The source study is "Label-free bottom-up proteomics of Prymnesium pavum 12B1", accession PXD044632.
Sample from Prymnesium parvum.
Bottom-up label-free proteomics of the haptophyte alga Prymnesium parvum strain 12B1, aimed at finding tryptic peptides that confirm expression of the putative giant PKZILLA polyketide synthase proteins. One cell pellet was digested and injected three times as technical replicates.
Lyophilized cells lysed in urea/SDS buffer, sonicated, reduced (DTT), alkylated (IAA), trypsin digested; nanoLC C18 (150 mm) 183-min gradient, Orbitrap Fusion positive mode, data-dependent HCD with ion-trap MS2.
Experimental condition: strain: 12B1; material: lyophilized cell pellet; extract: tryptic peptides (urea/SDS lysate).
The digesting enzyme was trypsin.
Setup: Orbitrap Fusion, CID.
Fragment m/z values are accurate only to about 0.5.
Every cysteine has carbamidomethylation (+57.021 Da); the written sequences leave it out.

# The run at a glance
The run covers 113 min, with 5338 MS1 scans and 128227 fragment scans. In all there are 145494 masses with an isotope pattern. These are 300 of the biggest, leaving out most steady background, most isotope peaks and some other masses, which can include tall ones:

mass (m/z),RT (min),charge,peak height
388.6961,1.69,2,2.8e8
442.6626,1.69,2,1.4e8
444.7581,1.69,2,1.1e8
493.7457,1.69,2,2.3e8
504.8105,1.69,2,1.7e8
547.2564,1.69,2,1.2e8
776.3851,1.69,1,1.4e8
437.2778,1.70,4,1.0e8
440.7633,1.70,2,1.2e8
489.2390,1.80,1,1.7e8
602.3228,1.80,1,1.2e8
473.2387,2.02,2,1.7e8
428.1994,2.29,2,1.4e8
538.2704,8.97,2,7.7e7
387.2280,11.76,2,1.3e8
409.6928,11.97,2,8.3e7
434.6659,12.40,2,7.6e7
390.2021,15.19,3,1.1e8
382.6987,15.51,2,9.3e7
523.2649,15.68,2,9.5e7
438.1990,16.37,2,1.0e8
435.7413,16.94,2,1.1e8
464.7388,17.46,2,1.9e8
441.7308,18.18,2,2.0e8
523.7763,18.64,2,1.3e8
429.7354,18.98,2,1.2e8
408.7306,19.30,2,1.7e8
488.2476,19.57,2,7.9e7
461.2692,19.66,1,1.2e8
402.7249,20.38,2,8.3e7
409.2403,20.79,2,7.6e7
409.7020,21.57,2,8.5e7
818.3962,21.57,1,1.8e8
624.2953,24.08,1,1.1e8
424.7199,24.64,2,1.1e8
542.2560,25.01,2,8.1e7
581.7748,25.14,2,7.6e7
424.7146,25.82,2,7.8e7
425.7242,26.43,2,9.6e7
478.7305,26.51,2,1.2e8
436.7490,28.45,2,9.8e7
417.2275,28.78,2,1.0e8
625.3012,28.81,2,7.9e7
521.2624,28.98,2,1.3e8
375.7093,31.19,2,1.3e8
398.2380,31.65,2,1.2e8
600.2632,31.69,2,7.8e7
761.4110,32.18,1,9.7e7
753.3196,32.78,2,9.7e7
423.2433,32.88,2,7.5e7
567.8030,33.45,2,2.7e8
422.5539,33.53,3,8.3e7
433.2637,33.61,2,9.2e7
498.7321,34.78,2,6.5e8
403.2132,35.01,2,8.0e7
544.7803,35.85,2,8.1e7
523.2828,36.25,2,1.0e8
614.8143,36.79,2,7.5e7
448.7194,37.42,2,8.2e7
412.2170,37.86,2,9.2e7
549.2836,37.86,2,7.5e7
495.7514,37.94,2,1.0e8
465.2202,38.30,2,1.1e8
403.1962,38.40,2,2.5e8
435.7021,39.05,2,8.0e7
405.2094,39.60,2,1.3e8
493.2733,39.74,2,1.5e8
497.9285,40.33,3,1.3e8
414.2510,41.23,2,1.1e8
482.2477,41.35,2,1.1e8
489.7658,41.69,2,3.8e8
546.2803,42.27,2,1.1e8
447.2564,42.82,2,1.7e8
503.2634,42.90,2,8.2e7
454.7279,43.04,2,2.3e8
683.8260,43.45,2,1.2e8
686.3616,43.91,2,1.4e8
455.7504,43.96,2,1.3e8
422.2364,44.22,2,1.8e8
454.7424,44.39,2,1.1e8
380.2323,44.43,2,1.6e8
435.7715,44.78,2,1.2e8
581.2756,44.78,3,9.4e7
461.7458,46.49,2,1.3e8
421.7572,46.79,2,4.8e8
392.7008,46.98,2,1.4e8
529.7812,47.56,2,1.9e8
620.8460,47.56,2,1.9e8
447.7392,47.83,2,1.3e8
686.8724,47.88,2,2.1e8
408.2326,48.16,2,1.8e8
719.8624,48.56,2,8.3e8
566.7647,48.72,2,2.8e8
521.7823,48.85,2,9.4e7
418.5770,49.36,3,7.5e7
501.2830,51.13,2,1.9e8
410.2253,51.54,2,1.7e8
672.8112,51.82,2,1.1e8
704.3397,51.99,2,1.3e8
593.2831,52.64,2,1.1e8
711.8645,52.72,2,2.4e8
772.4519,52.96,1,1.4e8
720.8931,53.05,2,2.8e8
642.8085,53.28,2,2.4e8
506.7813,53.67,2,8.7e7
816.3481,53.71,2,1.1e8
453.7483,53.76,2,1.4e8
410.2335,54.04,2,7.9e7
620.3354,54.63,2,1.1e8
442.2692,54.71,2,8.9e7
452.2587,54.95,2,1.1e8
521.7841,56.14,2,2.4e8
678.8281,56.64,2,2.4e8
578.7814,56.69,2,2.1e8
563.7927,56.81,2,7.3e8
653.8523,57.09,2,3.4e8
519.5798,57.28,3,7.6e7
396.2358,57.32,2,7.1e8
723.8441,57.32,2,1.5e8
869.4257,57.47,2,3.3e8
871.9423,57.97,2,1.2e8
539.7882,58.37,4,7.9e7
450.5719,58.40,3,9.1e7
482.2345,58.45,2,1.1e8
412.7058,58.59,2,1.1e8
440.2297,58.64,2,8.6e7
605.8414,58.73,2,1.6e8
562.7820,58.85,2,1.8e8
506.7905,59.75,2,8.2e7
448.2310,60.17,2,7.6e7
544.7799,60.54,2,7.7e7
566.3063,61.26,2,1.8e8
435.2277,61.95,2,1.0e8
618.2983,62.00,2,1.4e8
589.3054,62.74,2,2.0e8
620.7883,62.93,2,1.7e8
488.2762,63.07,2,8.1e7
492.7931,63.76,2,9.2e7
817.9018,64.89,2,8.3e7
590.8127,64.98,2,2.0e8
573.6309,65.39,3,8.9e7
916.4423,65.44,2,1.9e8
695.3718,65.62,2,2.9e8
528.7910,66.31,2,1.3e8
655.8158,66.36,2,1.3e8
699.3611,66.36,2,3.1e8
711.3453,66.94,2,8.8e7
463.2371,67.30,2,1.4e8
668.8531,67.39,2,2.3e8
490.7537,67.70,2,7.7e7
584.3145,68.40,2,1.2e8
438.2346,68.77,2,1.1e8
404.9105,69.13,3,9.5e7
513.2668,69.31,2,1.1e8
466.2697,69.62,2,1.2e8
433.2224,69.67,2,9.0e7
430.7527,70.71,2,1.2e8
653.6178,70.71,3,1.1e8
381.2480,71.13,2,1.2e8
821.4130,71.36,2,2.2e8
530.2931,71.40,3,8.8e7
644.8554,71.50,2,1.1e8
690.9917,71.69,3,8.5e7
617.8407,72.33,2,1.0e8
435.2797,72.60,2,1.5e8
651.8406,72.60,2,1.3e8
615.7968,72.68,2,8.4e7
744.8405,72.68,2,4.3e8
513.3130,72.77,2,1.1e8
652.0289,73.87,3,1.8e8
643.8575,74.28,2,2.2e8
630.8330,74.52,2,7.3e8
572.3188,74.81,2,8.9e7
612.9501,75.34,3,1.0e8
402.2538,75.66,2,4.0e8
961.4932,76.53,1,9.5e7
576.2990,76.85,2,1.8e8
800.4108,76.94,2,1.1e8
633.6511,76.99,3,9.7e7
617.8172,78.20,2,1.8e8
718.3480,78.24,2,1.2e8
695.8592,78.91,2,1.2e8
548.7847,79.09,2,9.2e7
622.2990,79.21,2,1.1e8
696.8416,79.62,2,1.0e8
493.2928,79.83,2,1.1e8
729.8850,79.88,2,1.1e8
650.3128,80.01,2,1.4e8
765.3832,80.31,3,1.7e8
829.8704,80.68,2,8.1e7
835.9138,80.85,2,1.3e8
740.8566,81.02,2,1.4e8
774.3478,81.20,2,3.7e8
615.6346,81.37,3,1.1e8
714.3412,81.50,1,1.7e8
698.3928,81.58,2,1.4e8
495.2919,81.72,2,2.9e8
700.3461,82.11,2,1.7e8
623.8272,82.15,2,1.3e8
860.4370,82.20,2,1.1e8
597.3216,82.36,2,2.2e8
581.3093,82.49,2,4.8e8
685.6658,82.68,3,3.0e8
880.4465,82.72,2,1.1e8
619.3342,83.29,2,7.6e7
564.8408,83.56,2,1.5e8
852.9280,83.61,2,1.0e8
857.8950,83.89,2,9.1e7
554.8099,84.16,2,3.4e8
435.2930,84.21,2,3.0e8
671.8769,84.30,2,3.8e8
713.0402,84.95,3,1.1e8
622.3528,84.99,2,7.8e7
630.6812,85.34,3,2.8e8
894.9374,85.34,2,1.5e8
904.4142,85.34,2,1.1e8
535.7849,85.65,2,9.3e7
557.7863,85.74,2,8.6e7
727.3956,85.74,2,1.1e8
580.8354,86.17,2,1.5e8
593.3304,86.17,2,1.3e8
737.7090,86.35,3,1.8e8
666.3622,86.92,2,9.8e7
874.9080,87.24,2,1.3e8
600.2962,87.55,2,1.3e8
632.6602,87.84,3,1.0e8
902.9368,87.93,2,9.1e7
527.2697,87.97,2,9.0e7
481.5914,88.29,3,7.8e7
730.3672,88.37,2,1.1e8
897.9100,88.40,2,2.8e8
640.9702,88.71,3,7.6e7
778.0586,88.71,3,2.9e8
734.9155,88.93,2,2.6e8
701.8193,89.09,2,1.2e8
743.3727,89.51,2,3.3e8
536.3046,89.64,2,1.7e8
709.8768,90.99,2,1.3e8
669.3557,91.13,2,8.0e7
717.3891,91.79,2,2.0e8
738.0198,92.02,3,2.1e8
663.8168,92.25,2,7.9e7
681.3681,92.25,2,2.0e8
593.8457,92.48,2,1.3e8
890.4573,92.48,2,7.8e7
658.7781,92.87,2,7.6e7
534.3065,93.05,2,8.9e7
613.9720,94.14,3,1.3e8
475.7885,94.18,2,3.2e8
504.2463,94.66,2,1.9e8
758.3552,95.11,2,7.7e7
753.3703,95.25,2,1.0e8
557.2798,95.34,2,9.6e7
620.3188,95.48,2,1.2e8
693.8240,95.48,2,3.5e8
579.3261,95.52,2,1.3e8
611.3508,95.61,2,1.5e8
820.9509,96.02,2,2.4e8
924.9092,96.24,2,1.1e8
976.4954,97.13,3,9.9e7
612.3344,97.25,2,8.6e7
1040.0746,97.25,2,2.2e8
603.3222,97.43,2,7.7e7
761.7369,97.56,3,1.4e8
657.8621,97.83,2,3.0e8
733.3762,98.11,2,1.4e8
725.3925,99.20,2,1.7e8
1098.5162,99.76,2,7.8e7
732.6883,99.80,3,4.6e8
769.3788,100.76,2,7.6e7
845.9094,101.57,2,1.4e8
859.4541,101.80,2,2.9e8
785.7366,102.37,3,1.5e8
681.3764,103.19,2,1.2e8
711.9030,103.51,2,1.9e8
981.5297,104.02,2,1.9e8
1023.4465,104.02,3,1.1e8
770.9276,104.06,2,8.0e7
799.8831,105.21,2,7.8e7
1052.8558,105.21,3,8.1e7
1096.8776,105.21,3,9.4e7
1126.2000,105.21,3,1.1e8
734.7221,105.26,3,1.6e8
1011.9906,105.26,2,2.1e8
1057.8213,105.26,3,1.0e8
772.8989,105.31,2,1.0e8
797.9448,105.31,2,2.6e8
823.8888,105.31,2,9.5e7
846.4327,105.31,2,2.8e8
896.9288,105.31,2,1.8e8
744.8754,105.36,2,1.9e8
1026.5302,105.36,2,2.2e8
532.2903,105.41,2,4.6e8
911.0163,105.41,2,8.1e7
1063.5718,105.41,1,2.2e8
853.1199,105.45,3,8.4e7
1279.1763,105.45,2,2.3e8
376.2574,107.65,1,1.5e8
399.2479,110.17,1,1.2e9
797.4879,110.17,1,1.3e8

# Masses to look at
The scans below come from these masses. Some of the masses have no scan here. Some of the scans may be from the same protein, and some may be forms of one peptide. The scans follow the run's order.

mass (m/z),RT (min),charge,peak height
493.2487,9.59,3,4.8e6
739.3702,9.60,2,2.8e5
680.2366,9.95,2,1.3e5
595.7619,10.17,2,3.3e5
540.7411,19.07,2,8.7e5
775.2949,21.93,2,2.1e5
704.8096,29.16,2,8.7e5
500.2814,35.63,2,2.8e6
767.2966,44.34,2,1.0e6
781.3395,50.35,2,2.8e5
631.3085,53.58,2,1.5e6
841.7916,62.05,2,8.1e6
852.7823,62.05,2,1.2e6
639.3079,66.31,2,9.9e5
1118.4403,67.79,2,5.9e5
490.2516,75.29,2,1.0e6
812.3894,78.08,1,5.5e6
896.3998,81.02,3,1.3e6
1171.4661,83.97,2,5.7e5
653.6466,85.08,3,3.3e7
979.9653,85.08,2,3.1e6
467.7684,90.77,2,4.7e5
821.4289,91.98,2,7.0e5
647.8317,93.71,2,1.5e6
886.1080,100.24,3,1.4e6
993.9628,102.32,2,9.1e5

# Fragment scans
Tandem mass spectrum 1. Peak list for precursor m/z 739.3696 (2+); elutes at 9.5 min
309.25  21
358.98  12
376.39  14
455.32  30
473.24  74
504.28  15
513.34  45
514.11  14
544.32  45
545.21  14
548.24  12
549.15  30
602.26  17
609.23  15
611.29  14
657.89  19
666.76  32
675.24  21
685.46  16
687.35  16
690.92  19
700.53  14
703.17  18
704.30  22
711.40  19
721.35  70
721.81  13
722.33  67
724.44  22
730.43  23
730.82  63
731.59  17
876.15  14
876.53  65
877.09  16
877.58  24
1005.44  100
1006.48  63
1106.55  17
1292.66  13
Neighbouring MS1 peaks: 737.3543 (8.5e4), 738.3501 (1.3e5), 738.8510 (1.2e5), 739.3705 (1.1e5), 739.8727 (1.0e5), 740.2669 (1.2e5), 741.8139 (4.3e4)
Peptide: IRENPEHEPTQK
Assignment confidence: fairly confident
Also possible: none
From: Large ribosomal subunit protein uL18 C-terminal eukaryotes domain-containing protein (AB1Y20_023237, A0AB34JFM4)
Peak labels:
* 376.39 = y3+
* 473.24 = y4+
* 513.34 = b4+
* 602.26 = y5+
* 666.76 = b11++
* 711.40 = a6+
* 721.35 = b6-H2O+
* 730.82 = prec-H2O++
* 876.53 = b7+
* 1005.44 = b8+
* 1006.48 = b8+ M+1

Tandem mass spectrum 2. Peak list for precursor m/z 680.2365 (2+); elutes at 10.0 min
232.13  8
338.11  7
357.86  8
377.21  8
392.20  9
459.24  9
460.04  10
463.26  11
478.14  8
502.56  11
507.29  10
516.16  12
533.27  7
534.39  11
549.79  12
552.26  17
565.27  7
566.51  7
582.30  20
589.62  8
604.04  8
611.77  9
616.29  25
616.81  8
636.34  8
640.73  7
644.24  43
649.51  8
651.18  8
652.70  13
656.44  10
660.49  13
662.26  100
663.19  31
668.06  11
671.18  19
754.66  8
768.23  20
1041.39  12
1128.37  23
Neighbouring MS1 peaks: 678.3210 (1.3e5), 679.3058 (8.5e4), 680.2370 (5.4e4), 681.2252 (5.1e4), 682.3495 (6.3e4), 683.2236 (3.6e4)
Peptide: CASGTDCTDCGR
Assignment confidence: fairly confident
Also possible: none
From: SSD domain-containing protein (AB1Y20_002357, A0AB34J942)
Peak labels:
* 392.20 = y3+
* 459.24 = b5-H2O+
* 507.29 = y4+
* 671.18 = prec-H2O++
* 768.23 = y6+
* 1041.39 = y9+
* 1128.37 = b10+ or y10+

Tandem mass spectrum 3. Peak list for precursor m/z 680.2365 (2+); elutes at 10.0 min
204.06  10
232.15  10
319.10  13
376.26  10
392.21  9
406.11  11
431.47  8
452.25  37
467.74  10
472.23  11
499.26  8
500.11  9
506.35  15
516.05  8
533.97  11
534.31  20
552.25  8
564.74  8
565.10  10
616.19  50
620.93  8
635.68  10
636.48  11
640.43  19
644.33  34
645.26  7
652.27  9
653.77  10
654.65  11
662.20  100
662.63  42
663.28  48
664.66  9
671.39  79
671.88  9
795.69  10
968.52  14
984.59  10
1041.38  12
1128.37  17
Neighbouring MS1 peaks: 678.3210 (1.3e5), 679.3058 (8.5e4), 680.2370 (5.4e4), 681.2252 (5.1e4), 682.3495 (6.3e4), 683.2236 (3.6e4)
Peptide: CASGTDCTDCGR
Assignment confidence: fairly confident
Also possible: none
From: SSD domain-containing protein (AB1Y20_002357, A0AB34J942)
Peak labels:
* 204.06 = a2+
* 232.15 = b2+ or y2+
* 319.10 = b3+
* 376.26 = b4+
* 392.21 = y3+
* 564.74 = y10++
* 671.39 = prec-H2O++
* 1041.38 = y9+
* 1128.37 = b10+ or y10+

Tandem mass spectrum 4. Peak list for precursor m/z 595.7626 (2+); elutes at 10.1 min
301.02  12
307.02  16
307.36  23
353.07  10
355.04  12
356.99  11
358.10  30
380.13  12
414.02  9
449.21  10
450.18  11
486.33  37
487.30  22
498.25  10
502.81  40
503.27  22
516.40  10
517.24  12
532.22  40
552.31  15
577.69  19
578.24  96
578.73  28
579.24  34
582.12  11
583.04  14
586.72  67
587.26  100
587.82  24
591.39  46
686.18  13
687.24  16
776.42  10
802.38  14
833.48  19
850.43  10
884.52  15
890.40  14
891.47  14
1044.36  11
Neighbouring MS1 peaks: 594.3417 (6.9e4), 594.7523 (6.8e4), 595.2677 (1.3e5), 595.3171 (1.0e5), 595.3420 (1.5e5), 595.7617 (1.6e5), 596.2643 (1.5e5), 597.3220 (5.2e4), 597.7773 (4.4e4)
Peptide: GENGGGQGNLCK
Assignment confidence: confident
Also possible: none
From: SSD domain-containing protein (AB1Y20_002357, A0AB34J942)
Peak labels:
* 301.02 = b3+
* 307.36 = y2+
* 358.10 = b4+
* 502.81 = y10++
* 516.40 = y4-H2O+
* 517.24 = y4-NH3+
* 587.26 = prec-H2O++
* 591.39 = y5+
* 776.42 = y7+
* 833.48 = y8+
* 884.52 = b10+
* 890.40 = y9+
* 1044.36 = b11+

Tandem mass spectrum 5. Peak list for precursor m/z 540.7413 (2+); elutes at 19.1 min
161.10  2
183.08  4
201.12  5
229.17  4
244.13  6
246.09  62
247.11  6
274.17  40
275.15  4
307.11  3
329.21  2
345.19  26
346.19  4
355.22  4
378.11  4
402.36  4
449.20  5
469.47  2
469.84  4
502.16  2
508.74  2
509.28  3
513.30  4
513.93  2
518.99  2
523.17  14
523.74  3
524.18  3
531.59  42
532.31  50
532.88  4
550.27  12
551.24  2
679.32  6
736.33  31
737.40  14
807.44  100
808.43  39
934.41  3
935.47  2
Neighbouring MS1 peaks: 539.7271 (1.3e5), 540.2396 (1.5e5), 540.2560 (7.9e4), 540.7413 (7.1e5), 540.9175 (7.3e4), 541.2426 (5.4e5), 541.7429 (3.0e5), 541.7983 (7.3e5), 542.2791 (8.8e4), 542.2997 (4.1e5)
Peptide: CIAGETAACK
Assignment confidence: confident
Also possible: none
From: Uncharacterized protein (AB1Y20_021183, A0AB34JIZ5)
Peak labels:
* 246.09 = a2+
* 274.17 = b2+
* 307.11 = y2+
* 345.19 = b3+
* 378.11 = y3+
* 449.20 = y4+
* 513.30 = b5-H2O+
* 531.59 = prec-H2O++
* 550.27 = y5+
* 551.24 = y5+ M+1
* 679.32 = y6+
* 736.33 = y7+
* 737.40 = y7+ M+1
* 807.44 = y8+
* 808.43 = y8+ M+1
* 934.41 = b9+

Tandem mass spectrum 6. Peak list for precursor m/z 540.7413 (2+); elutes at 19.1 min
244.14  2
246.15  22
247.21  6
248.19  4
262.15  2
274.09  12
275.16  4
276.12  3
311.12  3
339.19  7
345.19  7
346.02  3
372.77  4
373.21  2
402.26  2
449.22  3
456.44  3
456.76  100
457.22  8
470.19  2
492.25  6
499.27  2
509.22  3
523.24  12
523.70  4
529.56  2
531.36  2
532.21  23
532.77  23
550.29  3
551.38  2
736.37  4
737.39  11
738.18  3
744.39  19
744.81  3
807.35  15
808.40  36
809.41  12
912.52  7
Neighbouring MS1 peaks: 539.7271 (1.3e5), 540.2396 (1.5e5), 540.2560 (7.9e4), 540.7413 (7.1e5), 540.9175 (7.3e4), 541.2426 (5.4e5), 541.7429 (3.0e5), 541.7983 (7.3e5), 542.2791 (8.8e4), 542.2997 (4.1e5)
The same precursor as scan 5 and at about the same time. Recurring here: scan 5's b2+, b3+, y4+, y5+, y7+ and y8+.
Peptide: CIAGETAACK
Assignment confidence: confident
Also possible: none
From: Uncharacterized protein (AB1Y20_021183, A0AB34JIZ5)
Peak labels:
* 246.15 = a2+
* 274.09 = b2+
* 345.19 = b3+
* 402.26 = b4+
* 449.22 = y4+
* 531.36 = b5+
* 550.29 = y5+
* 736.37 = y7+
* 807.35 = y8+

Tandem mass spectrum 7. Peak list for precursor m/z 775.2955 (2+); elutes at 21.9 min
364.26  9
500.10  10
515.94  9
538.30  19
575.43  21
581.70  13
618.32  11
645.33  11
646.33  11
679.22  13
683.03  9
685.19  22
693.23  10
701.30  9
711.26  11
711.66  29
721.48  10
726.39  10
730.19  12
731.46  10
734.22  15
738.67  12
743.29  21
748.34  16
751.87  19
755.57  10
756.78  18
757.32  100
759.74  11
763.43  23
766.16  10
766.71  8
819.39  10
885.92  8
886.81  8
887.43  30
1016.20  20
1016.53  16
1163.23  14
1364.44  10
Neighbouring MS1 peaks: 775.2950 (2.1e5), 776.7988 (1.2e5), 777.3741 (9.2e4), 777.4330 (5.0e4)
Peptide: GQSNFESDM[Oxidation]SSCGK
Assignment confidence: confident
Also possible: none
From: Uncharacterized protein (AB1Y20_021183, A0AB34JIZ5)
Peak labels:
* 364.26 = y3+
* 538.30 = y5+
* 645.33 = b6-H2O+
* 646.33 = b6-NH3+
* 683.03 = y12++
* 685.19 = y6+
* 766.16 = prec-H2O++
* 887.43 = y8+
* 1016.20 = y9+
* 1163.23 = y10+
* 1364.44 = y12+

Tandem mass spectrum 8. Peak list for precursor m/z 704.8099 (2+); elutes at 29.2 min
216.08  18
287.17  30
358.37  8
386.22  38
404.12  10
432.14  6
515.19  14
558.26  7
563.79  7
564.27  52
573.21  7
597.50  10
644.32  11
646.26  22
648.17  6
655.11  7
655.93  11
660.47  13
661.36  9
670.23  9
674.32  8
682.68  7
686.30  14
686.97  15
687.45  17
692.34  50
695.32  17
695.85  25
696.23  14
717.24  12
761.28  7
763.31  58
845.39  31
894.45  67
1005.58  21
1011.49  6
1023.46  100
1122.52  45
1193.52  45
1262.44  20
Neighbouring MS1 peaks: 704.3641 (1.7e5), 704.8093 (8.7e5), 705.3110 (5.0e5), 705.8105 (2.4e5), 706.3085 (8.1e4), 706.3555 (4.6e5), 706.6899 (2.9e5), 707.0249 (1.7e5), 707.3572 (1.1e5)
Peptide: SQAVEMAQCEQK
Assignment confidence: confident
Also possible: none
From: SSD domain-containing protein (AB1Y20_002357, A0AB34J942)
Peak labels:
* 216.08 = b2+
* 287.17 = b3+
* 358.37 = a4+
* 386.22 = b4+
* 404.12 = y3+
* 515.19 = b5+
* 564.27 = y4+
* 597.50 = y10++
* 646.26 = b6+
* 674.32 = y5-H2O+
* 692.34 = y5+
* 695.85 = prec-H2O++
* 717.24 = b7+
* 763.31 = y6+
* 845.39 = b8+
* 894.45 = y7+
* 1023.46 = y8+
* 1122.52 = y9+
* 1193.52 = y10+
* 1262.44 = b11+

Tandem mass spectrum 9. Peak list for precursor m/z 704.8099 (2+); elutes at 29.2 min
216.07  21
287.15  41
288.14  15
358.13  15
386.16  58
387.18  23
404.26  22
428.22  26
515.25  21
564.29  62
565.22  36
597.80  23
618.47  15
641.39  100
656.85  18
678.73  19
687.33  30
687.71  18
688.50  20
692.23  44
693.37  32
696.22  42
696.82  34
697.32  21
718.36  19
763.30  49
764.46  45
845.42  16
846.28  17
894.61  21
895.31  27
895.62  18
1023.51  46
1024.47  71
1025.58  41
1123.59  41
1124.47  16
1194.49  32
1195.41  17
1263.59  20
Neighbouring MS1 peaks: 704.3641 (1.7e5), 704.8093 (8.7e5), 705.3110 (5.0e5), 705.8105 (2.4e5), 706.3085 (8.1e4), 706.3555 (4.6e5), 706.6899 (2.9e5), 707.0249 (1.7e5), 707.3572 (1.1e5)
Same precursor as scan 8 and at about the same time. Shared peaks include that scan's b4+, b5+, b8+, y3+, y4+, y5+, y6+ and y8+.
Peptide: SQAVEMAQCEQK
Assignment confidence: confident
Also possible: none
From: SSD domain-containing protein (AB1Y20_002357, A0AB34J942)
Peak labels:
* 216.07 = b2+
* 287.15 = b3+
* 358.13 = a4+
* 386.16 = b4+
* 404.26 = y3+
* 515.25 = b5+
* 564.29 = y4+
* 692.23 = y5+
* 696.22 = prec-H2O++
* 763.30 = y6+
* 845.42 = b8+
* 1023.51 = y8+

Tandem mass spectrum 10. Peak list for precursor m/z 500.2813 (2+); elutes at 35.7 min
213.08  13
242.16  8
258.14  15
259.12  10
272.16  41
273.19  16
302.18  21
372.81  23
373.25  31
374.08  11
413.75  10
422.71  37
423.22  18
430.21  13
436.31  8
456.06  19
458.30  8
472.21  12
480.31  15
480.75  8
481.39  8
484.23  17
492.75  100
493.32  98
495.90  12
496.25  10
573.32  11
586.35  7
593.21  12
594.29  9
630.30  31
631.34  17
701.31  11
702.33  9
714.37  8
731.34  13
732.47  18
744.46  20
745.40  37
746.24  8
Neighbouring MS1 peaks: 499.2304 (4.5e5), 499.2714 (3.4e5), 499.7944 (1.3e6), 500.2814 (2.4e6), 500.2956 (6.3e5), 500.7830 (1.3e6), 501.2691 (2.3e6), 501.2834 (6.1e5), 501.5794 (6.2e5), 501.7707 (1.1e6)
Peptide: no confident match

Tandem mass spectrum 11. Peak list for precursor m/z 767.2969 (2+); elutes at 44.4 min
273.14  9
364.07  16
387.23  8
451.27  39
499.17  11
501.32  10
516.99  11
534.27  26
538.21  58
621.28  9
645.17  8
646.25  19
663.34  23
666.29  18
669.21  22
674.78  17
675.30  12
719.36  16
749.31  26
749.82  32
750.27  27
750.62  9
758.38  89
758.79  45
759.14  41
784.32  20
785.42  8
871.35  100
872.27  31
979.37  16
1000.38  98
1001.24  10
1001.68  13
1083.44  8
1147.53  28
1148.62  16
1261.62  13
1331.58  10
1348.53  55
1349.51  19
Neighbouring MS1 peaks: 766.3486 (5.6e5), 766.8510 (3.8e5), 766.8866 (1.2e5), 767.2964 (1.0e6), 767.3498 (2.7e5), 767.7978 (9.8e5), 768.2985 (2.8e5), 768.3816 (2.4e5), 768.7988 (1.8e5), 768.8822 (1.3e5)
Compared with scan 7, this peptide measures about 16.00 Da lighter. Recurring here: scan 7's y3+ and y5+. Moved by the same mass: that scan's y6+ to 669.21, y8+ to 871.35, y9+ to 1000.38, y10+ to 1147.53, y12+ to 1348.53.
Peptide: GQSNFESDMSSCGK
Assignment confidence: confident
Also possible: none
From: Uncharacterized protein (AB1Y20_021183, A0AB34JIZ5)
Peak labels:
* 273.14 = b3+
* 364.07 = y3+
* 387.23 = b4+
* 451.27 = y4+
* 534.27 = b5+
* 538.21 = y5+
* 645.17 = b6-H2O+
* 646.25 = b6-NH3+
* 663.34 = b6+
* 669.21 = y6+
* 674.78 = y12++
* 750.27 = b7+
* 758.38 = prec-H2O++
* 784.32 = y7+
* 785.42 = y7+ M+1
* 871.35 = y8+
* 872.27 = y8+ M+1
* 979.37 = b9-NH3+
* 1000.38 = y9+
* 1001.24 = y9+ M+1
* 1083.44 = b10+
* 1147.53 = y10+
* 1148.62 = y10+ M+1
* 1261.62 = y11+
* 1331.58 = y12-NH3+
* 1348.53 = y12+
* 1349.51 = y12+ M+1

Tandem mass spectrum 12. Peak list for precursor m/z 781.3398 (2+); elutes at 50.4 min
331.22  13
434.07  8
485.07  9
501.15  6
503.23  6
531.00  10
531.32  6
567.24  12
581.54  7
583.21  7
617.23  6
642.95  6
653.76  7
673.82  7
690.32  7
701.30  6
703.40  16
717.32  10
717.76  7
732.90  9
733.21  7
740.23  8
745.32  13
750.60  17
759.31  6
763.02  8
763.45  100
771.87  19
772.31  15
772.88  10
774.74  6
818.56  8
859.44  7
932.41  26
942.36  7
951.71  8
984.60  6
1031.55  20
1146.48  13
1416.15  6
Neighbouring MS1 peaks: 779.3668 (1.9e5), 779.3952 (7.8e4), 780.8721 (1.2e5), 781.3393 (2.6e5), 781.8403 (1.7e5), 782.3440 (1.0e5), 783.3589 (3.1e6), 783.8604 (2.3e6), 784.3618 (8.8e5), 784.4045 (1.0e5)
Peptide: PSCADVNDADADALK
Assignment confidence: confident
Also possible: none
From: SSD domain-containing protein (AB1Y20_002357, A0AB34J942)
Peak labels:
* 331.22 = y3+
* 503.23 = a5+
* 531.00 = b5+
* 703.40 = y7+
* 732.90 = y14++
* 772.31 = prec-H2O++
* 818.56 = y8+
* 859.44 = b8+
* 932.41 = y9+
* 1031.55 = y10+
* 1146.48 = y11+

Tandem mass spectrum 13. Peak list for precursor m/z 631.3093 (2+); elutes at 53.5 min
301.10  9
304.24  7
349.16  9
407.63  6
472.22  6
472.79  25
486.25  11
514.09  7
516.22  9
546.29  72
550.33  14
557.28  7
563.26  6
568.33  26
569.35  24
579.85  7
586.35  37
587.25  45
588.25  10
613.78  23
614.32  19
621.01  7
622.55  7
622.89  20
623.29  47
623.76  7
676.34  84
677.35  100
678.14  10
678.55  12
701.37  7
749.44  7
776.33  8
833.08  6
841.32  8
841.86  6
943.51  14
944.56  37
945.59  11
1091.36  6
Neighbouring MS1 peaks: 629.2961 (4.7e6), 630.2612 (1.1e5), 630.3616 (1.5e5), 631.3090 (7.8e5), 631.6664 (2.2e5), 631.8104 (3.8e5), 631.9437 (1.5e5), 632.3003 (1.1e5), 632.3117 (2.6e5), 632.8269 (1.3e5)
Peptide: SGSSPAVPFGAER
Assignment confidence: fairly confident
Also possible: none
From: SSD domain-containing protein (AB1Y20_002357, A0AB34J942)
Peak labels:
* 301.10 = b4-H2O+
* 304.24 = y2+
* 472.22 = y9++
* 516.22 = y10++
* 550.33 = y11-H2O++
* 568.33 = b7-H2O+
* 586.35 = b7+
* 622.55 = prec-H2O++
* 623.29 = prec-NH3++
* 676.34 = y6+
* 943.51 = y9+

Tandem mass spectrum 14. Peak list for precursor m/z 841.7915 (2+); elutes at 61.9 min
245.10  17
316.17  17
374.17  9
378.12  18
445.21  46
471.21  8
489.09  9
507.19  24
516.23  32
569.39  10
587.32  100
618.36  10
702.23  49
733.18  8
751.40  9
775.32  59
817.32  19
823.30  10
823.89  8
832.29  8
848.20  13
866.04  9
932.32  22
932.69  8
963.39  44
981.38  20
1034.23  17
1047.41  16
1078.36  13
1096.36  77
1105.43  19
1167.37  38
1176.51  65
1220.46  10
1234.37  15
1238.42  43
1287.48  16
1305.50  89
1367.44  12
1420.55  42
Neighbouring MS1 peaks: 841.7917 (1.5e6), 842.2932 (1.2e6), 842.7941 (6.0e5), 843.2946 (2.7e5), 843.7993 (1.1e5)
Peptide: MALEAADDDDEEDED
Assignment confidence: confident
Also possible: none
From: Large ribosomal subunit protein uL18 C-terminal eukaryotes domain-containing protein (AB1Y20_023237, A0AB34JFM4)
Peak labels:
* 245.10 = y2-H2O+
* 316.17 = b3+
* 378.12 = y3+
* 445.21 = b4+
* 489.09 = y4-H2O+
* 507.19 = y4+
* 516.23 = b5+
* 569.39 = b6-H2O+
* 587.32 = b6+
* 702.23 = b7+
* 733.18 = y6-H2O+
* 751.40 = y6+
* 817.32 = b8+
* 848.20 = y7-H2O+
* 932.32 = b9+
* 981.38 = y8+
* 1047.41 = b10+
* 1078.36 = y9-H2O+
* 1096.36 = y9+
* 1167.37 = y10+
* 1176.51 = b11+
* 1220.46 = y11-H2O+
* 1238.42 = y11+
* 1287.48 = b12-H2O+
* 1305.50 = b12+
* 1367.44 = y12+
* 1420.55 = b13+

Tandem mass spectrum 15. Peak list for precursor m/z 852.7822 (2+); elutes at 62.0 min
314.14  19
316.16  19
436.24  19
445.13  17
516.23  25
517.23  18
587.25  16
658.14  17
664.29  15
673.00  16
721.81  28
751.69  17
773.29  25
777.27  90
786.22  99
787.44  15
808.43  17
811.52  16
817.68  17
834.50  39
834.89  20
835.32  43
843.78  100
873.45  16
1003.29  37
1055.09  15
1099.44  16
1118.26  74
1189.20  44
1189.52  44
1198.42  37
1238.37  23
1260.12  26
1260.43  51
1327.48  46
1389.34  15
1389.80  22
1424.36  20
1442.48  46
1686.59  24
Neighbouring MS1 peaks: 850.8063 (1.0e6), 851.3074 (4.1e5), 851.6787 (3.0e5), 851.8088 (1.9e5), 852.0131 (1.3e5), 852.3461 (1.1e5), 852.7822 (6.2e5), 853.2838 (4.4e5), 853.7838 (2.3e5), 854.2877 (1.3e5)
Against scan 14, the neutral mass is about 21.98 Da heavier. The peaks in common include scan 14's b3+, b4+, b5+ and b6+. Shifted by that mass: scan 14's b11+ to 1198.42, b12+ to 1327.48, b13+ to 1442.48, y6+ to 773.29, y8+ to 1003.29.
Peptide: MALEAADDDDEEDED with a sodium ion in place of a proton (+21.982 Da) (unlocalised)
Assignment confidence: fairly confident
Also possible: none
From: Large ribosomal subunit protein uL18 C-terminal eukaryotes domain-containing protein (AB1Y20_023237, A0AB34JFM4)
Peak labels:
* 316.16 = b3+
* 445.13 = b4+
* 516.23 = b5+
* 587.25 = b6+
* 658.14 = y5+
* 773.29 = y6+
* 843.78 = prec-H2O++
* 1003.29 = y8+
* 1118.26 = y9+
* 1189.20 = y10+
* 1198.42 = b11+
* 1260.43 = y11+
* 1327.48 = b12+
* 1389.34 = y12+
* 1442.48 = b13+

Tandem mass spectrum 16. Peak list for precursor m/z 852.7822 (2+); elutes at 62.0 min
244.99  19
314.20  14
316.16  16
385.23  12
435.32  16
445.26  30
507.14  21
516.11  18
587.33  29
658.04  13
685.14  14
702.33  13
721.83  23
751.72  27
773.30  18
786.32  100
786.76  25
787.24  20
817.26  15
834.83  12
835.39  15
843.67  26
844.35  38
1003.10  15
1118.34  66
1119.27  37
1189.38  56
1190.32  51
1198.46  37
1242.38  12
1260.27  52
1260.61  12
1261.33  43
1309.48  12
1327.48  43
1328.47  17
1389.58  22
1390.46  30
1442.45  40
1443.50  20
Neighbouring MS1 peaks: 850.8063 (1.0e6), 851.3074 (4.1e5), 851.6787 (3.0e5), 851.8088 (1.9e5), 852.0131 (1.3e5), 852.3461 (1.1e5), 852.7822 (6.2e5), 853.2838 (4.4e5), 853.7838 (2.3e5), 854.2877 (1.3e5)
The same precursor as scan 15 and at about the same time. Shared peaks include scan 15's b11+, b12+, b13+, y6+, y9+, y10+, y11+ and y12+.
Peptide: MALEAADDDDEEDED plus a sodium ion in place of a proton (+21.982 Da), site not determined
Assignment confidence: fairly confident
Also possible: none
From: Large ribosomal subunit protein uL18 C-terminal eukaryotes domain-containing protein (AB1Y20_023237, A0AB34JFM4)
Peak labels:
* 316.16 = b3+
* 445.26 = b4+
* 507.14 = y4+
* 587.33 = b6+
* 702.33 = b7+
* 773.30 = y6+
* 817.26 = b8+
* 843.67 = prec-H2O++
* 1118.34 = y9+
* 1119.27 = y9+ M+1
* 1189.38 = y10+
* 1190.32 = y10+ M+1
* 1198.46 = b11+
* 1242.38 = y11-H2O+
* 1260.27 = y11+
* 1309.48 = b12-H2O+
* 1327.48 = b12+
* 1328.47 = b12+ M+1
* 1389.58 = y12+
* 1442.45 = b13+
* 1443.50 = b13+ M+1

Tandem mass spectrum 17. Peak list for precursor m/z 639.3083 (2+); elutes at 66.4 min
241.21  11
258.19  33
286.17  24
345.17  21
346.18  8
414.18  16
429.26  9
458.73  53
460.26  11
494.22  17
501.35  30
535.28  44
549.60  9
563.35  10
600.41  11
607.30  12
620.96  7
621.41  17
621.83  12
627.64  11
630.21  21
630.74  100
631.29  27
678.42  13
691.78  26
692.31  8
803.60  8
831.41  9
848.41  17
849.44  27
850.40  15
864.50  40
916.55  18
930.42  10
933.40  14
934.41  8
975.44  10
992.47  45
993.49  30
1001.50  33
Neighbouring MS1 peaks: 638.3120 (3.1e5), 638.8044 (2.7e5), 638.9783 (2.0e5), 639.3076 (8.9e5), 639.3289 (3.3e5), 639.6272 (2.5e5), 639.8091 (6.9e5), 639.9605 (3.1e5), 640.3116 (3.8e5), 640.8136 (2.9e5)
Peptide: WVQGEAFDPTK
Assignment confidence: confident
Also possible: none
From: Uncharacterized protein (AB1Y20_004053, A0AB34J6F8)
Peak labels:
* 258.19 = a2+
* 286.17 = b2+
* 345.17 = y3+
* 414.18 = b3+
* 460.26 = y4+
* 600.41 = b5+
* 607.30 = y5+
* 630.74 = prec-H2O++
* 678.42 = y6+
* 864.50 = y8+
* 933.40 = b8+
* 934.41 = b8+ M+1
* 975.44 = y9-NH3+
* 992.47 = y9+
* 993.49 = y9+ M+1

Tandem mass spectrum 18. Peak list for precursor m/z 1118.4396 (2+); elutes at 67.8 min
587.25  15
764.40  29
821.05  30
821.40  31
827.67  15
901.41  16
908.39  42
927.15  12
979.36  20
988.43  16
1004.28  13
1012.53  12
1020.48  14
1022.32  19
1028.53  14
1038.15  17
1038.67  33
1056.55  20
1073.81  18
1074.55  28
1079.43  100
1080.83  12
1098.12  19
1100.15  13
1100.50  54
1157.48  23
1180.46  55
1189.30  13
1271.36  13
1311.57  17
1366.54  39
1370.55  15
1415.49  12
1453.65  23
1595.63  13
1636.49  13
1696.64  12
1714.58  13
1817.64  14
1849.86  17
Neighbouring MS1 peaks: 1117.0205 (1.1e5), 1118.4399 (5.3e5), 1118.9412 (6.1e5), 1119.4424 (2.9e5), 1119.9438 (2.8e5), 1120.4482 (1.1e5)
Peptide: FLSSSTCSWTGNSGGCCPDR
Assignment confidence: confident
Also possible: none
From: SSD domain-containing protein (AB1Y20_002357, A0AB34J942)
Peak labels:
* 764.40 = y6+
* 821.40 = y7+
* 901.41 = y16++
* 908.39 = y8+
* 988.43 = y18++
* 1004.28 = y9-H2O+
* 1022.32 = y9+
* 1028.53 = a9+
* 1038.67 = b9-H2O+
* 1056.55 = b9+
* 1079.43 = y10+
* 1157.48 = b10+
* 1180.46 = y11+
* 1311.57 = b12-NH3+
* 1366.54 = y12+
* 1415.49 = b13+
* 1453.65 = y13+
* 1595.63 = y14-H2O+
* 1696.64 = y15-H2O+
* 1714.58 = y15+
* 1849.86 = b17+

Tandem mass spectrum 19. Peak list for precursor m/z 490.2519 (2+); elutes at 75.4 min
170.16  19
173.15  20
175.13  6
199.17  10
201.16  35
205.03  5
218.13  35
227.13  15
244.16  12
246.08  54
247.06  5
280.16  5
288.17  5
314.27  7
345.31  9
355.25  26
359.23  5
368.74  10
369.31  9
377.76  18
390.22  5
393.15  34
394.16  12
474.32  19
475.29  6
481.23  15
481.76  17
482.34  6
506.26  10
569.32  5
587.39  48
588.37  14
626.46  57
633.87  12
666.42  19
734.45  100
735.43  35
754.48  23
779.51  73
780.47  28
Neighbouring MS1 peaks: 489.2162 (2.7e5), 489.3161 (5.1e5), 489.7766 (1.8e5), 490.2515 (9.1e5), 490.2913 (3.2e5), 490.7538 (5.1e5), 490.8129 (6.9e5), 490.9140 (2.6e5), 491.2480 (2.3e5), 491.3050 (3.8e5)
Peptide: NMFLEVAR
Assignment confidence: confident
Also possible: none
From: Thioredoxin domain-containing protein (AB1Y20_003770, A0AB34J8N4)
Peak labels:
* 175.13 = y1+
* 218.13 = a2+
* 246.08 = b2+
* 345.31 = y3+
* 393.15 = b3+
* 394.16 = b3+ M+1
* 474.32 = y4+
* 475.29 = y4+ M+1
* 481.23 = prec-H2O++
* 506.26 = b4+
* 569.32 = y5-H2O+
* 587.39 = y5+
* 588.37 = y5+ M+1
* 734.45 = y6+
* 735.43 = y6+ M+1

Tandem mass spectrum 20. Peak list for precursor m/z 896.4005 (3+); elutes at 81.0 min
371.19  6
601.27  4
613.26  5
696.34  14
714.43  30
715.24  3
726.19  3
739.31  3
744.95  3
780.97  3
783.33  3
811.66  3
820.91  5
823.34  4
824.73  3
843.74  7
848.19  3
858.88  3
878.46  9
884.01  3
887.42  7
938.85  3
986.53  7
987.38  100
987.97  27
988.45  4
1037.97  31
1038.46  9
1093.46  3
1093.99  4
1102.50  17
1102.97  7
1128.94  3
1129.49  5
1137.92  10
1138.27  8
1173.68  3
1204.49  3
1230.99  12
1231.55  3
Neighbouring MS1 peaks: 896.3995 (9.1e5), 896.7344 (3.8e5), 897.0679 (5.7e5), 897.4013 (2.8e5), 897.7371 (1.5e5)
Peptide: LLDAAETPCASAPADFAPHCCGLSR
Assignment confidence: confident
Also possible: none
From: SSD domain-containing protein (AB1Y20_002357, A0AB34J942)
Peak labels:
* 613.26 = b6+
* 714.43 = b7+
* 715.24 = b7+ M+1
* 823.34 = y15++
* 938.85 = y17++
* 986.53 = y8+
* 987.38 = y18++
* 1037.97 = y19++
* 1102.50 = y20++
* 1129.49 = b11+
* 1137.92 = y21++
* 1173.68 = y22++
* 1230.99 = y23++

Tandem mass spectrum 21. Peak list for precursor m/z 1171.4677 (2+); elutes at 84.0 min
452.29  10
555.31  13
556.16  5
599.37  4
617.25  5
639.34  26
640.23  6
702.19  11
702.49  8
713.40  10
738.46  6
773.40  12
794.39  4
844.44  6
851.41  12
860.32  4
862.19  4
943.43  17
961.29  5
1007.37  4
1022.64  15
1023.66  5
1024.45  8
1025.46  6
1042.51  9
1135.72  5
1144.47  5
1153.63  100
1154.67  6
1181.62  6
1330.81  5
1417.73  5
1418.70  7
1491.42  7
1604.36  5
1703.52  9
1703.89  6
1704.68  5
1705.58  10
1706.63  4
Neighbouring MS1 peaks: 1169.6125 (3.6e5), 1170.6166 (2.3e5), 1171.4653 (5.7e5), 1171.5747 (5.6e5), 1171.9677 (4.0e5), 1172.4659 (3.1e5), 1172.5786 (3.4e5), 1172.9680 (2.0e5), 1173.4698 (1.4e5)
Peptide: AEGYSEGCASCFGDLVGCTSSK
Assignment confidence: fairly confident
Also possible: none
From: Uncharacterized protein (AB1Y20_021183, A0AB34JIZ5)
Peak labels:
* 639.34 = y6+
* 640.23 = y6+ M+1
* 738.46 = y7+
* 844.44 = y16-H2O++
* 851.41 = y8+
* 961.29 = y18++
* 1144.47 = a11+
* 1153.63 = y11-NH3+
* 1154.67 = y11-NH3+ M+1
* 1417.73 = y13+
* 1491.42 = b14+
* 1604.36 = b15+
* 1703.52 = b16+
* 1705.58 = y16+
* 1706.63 = y16+ M+1

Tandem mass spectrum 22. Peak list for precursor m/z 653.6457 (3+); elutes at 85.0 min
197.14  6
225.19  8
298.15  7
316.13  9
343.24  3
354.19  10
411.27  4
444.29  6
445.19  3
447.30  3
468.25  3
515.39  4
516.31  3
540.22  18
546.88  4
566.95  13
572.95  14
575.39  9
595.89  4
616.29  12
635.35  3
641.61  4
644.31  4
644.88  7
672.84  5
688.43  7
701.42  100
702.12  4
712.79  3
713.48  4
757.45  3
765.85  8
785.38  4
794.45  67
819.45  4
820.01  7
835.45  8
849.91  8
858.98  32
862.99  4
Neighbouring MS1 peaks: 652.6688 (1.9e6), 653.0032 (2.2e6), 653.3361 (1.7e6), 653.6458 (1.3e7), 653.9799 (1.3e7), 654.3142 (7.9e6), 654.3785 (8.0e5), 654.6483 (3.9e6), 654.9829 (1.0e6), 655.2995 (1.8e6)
Peptide: EIEGEGLEELYQGVHEK
Assignment confidence: fairly confident
Also possible: none
From: Large ribosomal subunit protein uL18 C-terminal eukaryotes domain-containing protein (AB1Y20_023237, A0AB34JFM4)
Peak labels:
* 225.19 = b2-H2O+
* 354.19 = b3-H2O+
* 540.22 = b5-H2O+
* 572.95 = y15+++
* 616.29 = y10++
* 672.84 = y11++
* 701.42 = y12++
* 765.85 = y13++
* 794.45 = y14++
* 858.98 = y15++

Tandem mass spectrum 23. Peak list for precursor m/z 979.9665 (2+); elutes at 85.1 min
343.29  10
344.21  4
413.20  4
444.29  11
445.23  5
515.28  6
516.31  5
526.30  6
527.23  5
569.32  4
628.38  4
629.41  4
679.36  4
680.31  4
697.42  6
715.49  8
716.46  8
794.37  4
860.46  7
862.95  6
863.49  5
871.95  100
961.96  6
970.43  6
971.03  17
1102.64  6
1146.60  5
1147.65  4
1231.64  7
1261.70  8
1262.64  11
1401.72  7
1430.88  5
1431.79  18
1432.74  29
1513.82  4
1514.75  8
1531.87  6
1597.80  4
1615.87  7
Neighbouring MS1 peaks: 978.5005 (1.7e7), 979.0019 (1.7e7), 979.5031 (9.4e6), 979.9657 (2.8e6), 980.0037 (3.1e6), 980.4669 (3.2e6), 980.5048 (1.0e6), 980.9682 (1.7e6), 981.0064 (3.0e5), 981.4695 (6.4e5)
Peptide: EIEGEGLEELYQGVHEK
Assignment confidence: confident
Also possible: none
From: Large ribosomal subunit protein uL18 C-terminal eukaryotes domain-containing protein (AB1Y20_023237, A0AB34JFM4)
Peak labels:
* 413.20 = y3+
* 569.32 = y5+
* 679.36 = y6-H2O+
* 697.42 = y6+
* 794.37 = y14++
* 860.46 = y7+
* 971.03 = prec-H2O++
* 1102.64 = y9+
* 1231.64 = y10+
* 1262.64 = b11+
* 1401.72 = y12+
* 1513.82 = y13-NH3+

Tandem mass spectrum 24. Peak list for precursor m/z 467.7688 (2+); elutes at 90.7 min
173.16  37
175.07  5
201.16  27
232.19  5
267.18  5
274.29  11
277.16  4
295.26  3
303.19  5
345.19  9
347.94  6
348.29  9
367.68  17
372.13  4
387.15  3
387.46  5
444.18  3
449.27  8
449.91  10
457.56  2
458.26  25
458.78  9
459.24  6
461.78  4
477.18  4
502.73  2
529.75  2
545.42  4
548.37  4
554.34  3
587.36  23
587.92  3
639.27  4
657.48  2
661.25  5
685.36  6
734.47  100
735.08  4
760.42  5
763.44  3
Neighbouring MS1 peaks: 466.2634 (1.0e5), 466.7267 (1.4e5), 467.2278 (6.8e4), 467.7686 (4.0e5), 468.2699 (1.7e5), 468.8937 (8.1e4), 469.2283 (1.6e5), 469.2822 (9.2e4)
Peptide: SLFEALVR
Assignment confidence: confident
Also possible: none
From: HRDC domain-containing protein (AB1Y20_011171, A0AB34IPR7)
Peak labels:
* 173.16 = a2+
* 175.07 = y1+
* 201.16 = b2+
* 274.29 = y2+
* 348.29 = b3+
* 367.68 = y6++
* 387.46 = y3+
* 449.27 = a4+
* 458.26 = y4+
* 458.78 = prec-H2O++
* 477.18 = b4+
* 548.37 = b5+
* 587.36 = y5+
* 661.25 = b6+
* 734.47 = y6+
* 760.42 = b7+

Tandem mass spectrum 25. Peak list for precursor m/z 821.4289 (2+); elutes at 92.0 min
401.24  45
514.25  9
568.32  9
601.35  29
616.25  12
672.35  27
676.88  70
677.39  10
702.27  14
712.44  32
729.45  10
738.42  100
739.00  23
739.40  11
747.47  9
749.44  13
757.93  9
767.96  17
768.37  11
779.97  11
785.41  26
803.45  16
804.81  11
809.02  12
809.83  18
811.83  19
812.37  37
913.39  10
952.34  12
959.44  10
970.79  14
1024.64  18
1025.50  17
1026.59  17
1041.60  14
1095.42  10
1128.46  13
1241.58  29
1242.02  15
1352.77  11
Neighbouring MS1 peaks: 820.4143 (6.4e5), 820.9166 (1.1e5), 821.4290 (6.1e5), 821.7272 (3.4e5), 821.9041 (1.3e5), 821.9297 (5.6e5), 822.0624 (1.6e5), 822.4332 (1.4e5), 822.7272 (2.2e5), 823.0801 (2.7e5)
Peptide: AFAPNDLQLASLPER
Assignment confidence: confident
Also possible: none
From: HRDC domain-containing protein (AB1Y20_011171, A0AB34IPR7)
Peak labels:
* 401.24 = y3+
* 514.25 = y4+
* 601.35 = y5+
* 616.25 = b6+
* 672.35 = y6+
* 676.88 = y12++
* 712.44 = y13++
* 729.45 = b7+
* 785.41 = y7+
* 812.37 = prec-H2O++
* 913.39 = y8+
* 1026.59 = y9+
* 1041.60 = b10+
* 1128.46 = b11+
* 1241.58 = b12+
* 1352.77 = y12+

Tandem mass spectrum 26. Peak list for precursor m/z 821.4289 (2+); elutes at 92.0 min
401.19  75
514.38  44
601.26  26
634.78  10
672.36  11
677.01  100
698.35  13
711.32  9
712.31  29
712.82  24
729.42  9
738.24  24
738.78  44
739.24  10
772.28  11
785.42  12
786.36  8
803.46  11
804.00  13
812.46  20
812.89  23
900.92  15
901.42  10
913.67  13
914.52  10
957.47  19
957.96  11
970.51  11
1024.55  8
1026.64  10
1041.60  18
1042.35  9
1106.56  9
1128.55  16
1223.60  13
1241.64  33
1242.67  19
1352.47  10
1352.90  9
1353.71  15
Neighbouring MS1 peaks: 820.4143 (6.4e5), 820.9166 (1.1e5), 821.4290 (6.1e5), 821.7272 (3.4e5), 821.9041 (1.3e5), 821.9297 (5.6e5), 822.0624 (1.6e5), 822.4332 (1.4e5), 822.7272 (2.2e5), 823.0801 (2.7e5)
Same precursor as scan 25 and at about the same time. Recurring here: scan 25's b12+, y3+, y4+, y5+, y6+, y7+, y9+ and y12++.
Peptide: AFAPNDLQLASLPER
Assignment confidence: confident
Also possible: none
From: HRDC domain-containing protein (AB1Y20_011171, A0AB34IPR7)
Peak labels:
* 401.19 = y3+
* 514.38 = y4+
* 601.26 = y5+
* 672.36 = y6+
* 677.01 = y12++
* 711.32 = b7-H2O+
* 712.31 = b7-NH3+ or y13++
* 729.42 = b7+
* 785.42 = y7+
* 812.46 = prec-H2O++
* 970.51 = b9+
* 1024.55 = b10-NH3+
* 1026.64 = y9+
* 1041.60 = b10+
* 1128.55 = b11+
* 1223.60 = b12-H2O+
* 1241.64 = b12+
* 1242.67 = b12+ M+1

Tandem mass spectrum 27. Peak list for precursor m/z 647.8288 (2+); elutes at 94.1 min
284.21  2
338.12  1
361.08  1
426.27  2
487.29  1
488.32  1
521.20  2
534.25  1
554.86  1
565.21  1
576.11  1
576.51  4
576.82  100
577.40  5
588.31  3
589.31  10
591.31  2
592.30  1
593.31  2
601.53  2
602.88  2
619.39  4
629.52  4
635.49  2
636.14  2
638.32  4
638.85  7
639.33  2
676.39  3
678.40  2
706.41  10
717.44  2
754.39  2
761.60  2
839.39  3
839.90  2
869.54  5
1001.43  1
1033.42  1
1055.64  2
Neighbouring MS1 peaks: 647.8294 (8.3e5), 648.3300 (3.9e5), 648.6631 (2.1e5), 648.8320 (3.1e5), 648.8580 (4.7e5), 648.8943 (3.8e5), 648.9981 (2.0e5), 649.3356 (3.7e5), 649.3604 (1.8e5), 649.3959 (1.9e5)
Peptide: AAPWYSPLAYR
Assignment confidence: confident
Also possible: none
From: SSD domain-containing protein (AB1Y20_002357, A0AB34J942)
Peak labels:
* 576.82 = y9++
* 589.31 = b5+
* 619.39 = y5+
* 638.85 = prec-H2O++
* 676.39 = b6+
* 706.41 = y6+
* 869.54 = y7+

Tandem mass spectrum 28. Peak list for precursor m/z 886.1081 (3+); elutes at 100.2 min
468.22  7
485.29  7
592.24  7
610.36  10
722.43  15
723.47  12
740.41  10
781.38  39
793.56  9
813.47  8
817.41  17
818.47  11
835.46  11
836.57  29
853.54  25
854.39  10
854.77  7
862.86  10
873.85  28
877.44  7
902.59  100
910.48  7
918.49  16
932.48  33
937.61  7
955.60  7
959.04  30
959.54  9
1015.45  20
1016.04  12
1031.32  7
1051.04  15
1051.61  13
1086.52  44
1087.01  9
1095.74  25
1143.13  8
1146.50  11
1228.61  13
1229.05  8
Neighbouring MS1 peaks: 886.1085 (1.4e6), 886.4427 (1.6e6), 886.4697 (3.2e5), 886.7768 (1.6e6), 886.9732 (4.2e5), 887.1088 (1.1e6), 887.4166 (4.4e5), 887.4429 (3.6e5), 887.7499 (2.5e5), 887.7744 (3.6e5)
Relative to scan 12, this peptide measures about 1094.64 Da heavier. The peaks in common include scan 12's y9+, y10+ and y11+.
Peptide: SLGNIAALLGGKPSCADVNDADADALK
Assignment confidence: confident
Also possible: none
From: SSD domain-containing protein (AB1Y20_002357, A0AB34J942)
Peak labels:
* 468.22 = b5-NH3+
* 485.29 = b5+
* 610.36 = b7-NH3+
* 722.43 = b8-H2O+
* 740.41 = b8+
* 781.38 = y15++
* 813.47 = b17++
* 835.46 = b9-H2O+
* 836.57 = b9-NH3+ or y16-H2O++
* 853.54 = b9+
* 854.39 = b9+ M+1
* 862.86 = b18++
* 873.85 = y17++
* 902.59 = y18++
* 910.48 = b10+
* 932.48 = y9+
* 959.04 = y19++
* 1015.45 = y20++
* 1031.32 = y10+
* 1051.04 = y21++
* 1086.52 = y22++
* 1095.74 = b12+
* 1143.13 = y23++
* 1146.50 = y11+
* 1228.61 = y25++

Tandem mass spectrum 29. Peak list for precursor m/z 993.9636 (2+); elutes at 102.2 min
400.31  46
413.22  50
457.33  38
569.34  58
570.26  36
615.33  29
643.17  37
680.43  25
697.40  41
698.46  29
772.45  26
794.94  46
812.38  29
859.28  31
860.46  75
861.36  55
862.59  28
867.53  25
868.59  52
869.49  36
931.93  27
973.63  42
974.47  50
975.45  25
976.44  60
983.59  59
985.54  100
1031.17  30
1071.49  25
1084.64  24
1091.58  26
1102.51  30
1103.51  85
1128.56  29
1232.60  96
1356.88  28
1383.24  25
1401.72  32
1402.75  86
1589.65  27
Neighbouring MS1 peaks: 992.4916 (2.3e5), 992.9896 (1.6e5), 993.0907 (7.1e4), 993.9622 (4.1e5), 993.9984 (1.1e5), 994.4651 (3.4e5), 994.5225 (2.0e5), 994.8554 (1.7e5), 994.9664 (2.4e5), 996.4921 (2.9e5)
Compared with scan 23, the neutral mass is about 27.99 Da heavier. Recurring here: scan 23's y3+, y5+, y6+, y7+, y9+ and y12+.
Peptide: [Formyl]-EIEGEGLEELYQGVHEK
Assignment confidence: fairly confident
Also possible: none
From: Large ribosomal subunit protein uL18 C-terminal eukaryotes domain-containing protein (AB1Y20_023237, A0AB34JFM4)
Peak labels:
* 400.31 = b3+
* 413.22 = y3+
* 457.33 = b4+
* 569.34 = y5+
* 615.33 = a6+
* 643.17 = b6+
* 680.43 = y6-NH3+
* 697.40 = y6+
* 859.28 = y15++
* 860.46 = y7+
* 867.53 = b8-H2O+
* 973.63 = y8+
* 1084.64 = y9-H2O+
* 1102.51 = y9+
* 1401.72 = y12+

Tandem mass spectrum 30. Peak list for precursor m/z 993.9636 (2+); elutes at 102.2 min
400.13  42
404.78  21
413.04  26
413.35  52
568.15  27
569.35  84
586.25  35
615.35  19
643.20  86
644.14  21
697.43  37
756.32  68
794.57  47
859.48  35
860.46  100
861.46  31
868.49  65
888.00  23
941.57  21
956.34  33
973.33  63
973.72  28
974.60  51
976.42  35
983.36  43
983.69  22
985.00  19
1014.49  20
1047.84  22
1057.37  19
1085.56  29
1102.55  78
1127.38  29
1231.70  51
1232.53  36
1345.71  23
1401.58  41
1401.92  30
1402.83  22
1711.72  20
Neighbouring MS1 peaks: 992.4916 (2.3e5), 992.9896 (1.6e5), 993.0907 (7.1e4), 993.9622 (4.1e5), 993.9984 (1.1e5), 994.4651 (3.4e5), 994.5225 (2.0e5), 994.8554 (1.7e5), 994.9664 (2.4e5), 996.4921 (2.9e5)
Same precursor as scan 29 and at about the same time. Shared peaks include that scan's b6+, y3+, y5+, y6+, y7+, y8+, y9+ and y12+.
Peptide: [Formyl]-EIEGEGLEELYQGVHEK
Assignment confidence: fairly confident
Also possible: none
From: Large ribosomal subunit protein uL18 C-terminal eukaryotes domain-containing protein (AB1Y20_023237, A0AB34JFM4)
Peak labels:
* 400.13 = b3+
* 413.35 = y3+
* 568.15 = b5-H2O+
* 569.35 = y5+
* 586.25 = b5+
* 615.35 = a6+
* 643.20 = b6+
* 644.14 = b6+ M+1
* 697.43 = y6+
* 756.32 = b7+
* 794.57 = y14++
* 860.46 = y7+
* 861.46 = y7+ M+1
* 973.33 = y8+
* 985.00 = prec-H2O++
* 1014.49 = b9+
* 1085.56 = y9-NH3+
* 1102.55 = y9+
* 1127.38 = b10+
* 1231.70 = y10+
* 1232.53 = y10+ M+1
* 1401.58 = y12+
* 1711.72 = b15+

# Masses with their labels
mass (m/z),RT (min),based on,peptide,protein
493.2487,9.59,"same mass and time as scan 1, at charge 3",IRENPEHEPTQK,Large ribosomal subunit protein uL18 C-terminal eukaryotes domain-containing protein (A0AB34JFM4)
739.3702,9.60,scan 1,IRENPEHEPTQK,Large ribosomal subunit protein uL18 C-terminal eukaryotes domain-containing protein (A0AB34JFM4)
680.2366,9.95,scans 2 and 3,CASGTDCTDCGR,SSD domain-containing protein (A0AB34J942)
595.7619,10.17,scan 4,GENGGGQGNLCK,SSD domain-containing protein (A0AB34J942)
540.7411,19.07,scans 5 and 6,CIAGETAACK,Uncharacterized protein (A0AB34JIZ5)
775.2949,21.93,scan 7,GQSNFESDM[Oxidation]SSCGK,Uncharacterized protein (A0AB34JIZ5)
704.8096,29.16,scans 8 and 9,SQAVEMAQCEQK,SSD domain-containing protein (A0AB34J942)
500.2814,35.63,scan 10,unknown,-
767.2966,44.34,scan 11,GQSNFESDMSSCGK,Uncharacterized protein (A0AB34JIZ5)
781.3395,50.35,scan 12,PSCADVNDADADALK,SSD domain-containing protein (A0AB34J942)
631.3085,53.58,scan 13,SGSSPAVPFGAER,SSD domain-containing protein (A0AB34J942)
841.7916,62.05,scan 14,MALEAADDDDEEDED,Large ribosomal subunit protein uL18 C-terminal eukaryotes domain-containing protein (A0AB34JFM4)
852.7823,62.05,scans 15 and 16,MALEAADDDDEEDED + a sodium ion in place of a proton (+21.982 Da) (site open),Large ribosomal subunit protein uL18 C-terminal eukaryotes domain-containing protein (A0AB34JFM4)
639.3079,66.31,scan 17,WVQGEAFDPTK,Uncharacterized protein (A0AB34J6F8)
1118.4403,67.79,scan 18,FLSSSTCSWTGNSGGCCPDR,SSD domain-containing protein (A0AB34J942)
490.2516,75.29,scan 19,NMFLEVAR,Thioredoxin domain-containing protein (A0AB34J8N4)
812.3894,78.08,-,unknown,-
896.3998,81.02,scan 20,LLDAAETPCASAPADFAPHCCGLSR,SSD domain-containing protein (A0AB34J942)
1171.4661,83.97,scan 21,AEGYSEGCASCFGDLVGCTSSK,Uncharacterized protein (A0AB34JIZ5)
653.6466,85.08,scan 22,EIEGEGLEELYQGVHEK,Large ribosomal subunit protein uL18 C-terminal eukaryotes domain-containing protein (A0AB34JFM4)
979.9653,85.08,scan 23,EIEGEGLEELYQGVHEK,Large ribosomal subunit protein uL18 C-terminal eukaryotes domain-containing protein (A0AB34JFM4)
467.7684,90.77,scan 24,SLFEALVR,HRDC domain-containing protein (A0AB34IPR7)
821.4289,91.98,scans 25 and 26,AFAPNDLQLASLPER,HRDC domain-containing protein (A0AB34IPR7)
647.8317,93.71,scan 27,AAPWYSPLAYR,SSD domain-containing protein (A0AB34J942)
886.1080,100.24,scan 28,SLGNIAALLGGKPSCADVNDADADALK,SSD domain-containing protein (A0AB34J942)
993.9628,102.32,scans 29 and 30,[Formyl]-EIEGEGLEELYQGVHEK,Large ribosomal subunit protein uL18 C-terminal eukaryotes domain-containing protein (A0AB34JFM4)

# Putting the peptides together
- Scans 1, 14, 15, 16, 22, 23, 29 and 30: 3 peptides of Large ribosomal subunit protein uL18 C-terminal eukaryotes domain-containing protein (AB1Y20_023237, A0AB34JFM4). These scans cover residues 229-257 and 288-302 of its 302 residues.
- Scans 2, 3, 4, 8, 9, 12, 13, 18, 20, 27 and 28: 9 peptides of SSD domain-containing protein (AB1Y20_002357, A0AB34J942). These scans cover residues 68-79, 109-120, 146-157, 230-276, 724-734, 747-771 and 802-814 of its 1118 residues.
- Scans 5, 6, 7, 11 and 21: 3 peptides of Uncharacterized protein (AB1Y20_021183, A0AB34JIZ5). These scans cover residues 33-46, 62-83 and 88-97 of its 264 residues.
- Scans 24, 25 and 26: 2 peptides of HRDC domain-containing protein (AB1Y20_011171, A0AB34IPR7). These scans cover residues 15-22 and 223-237 of its 1015 residues.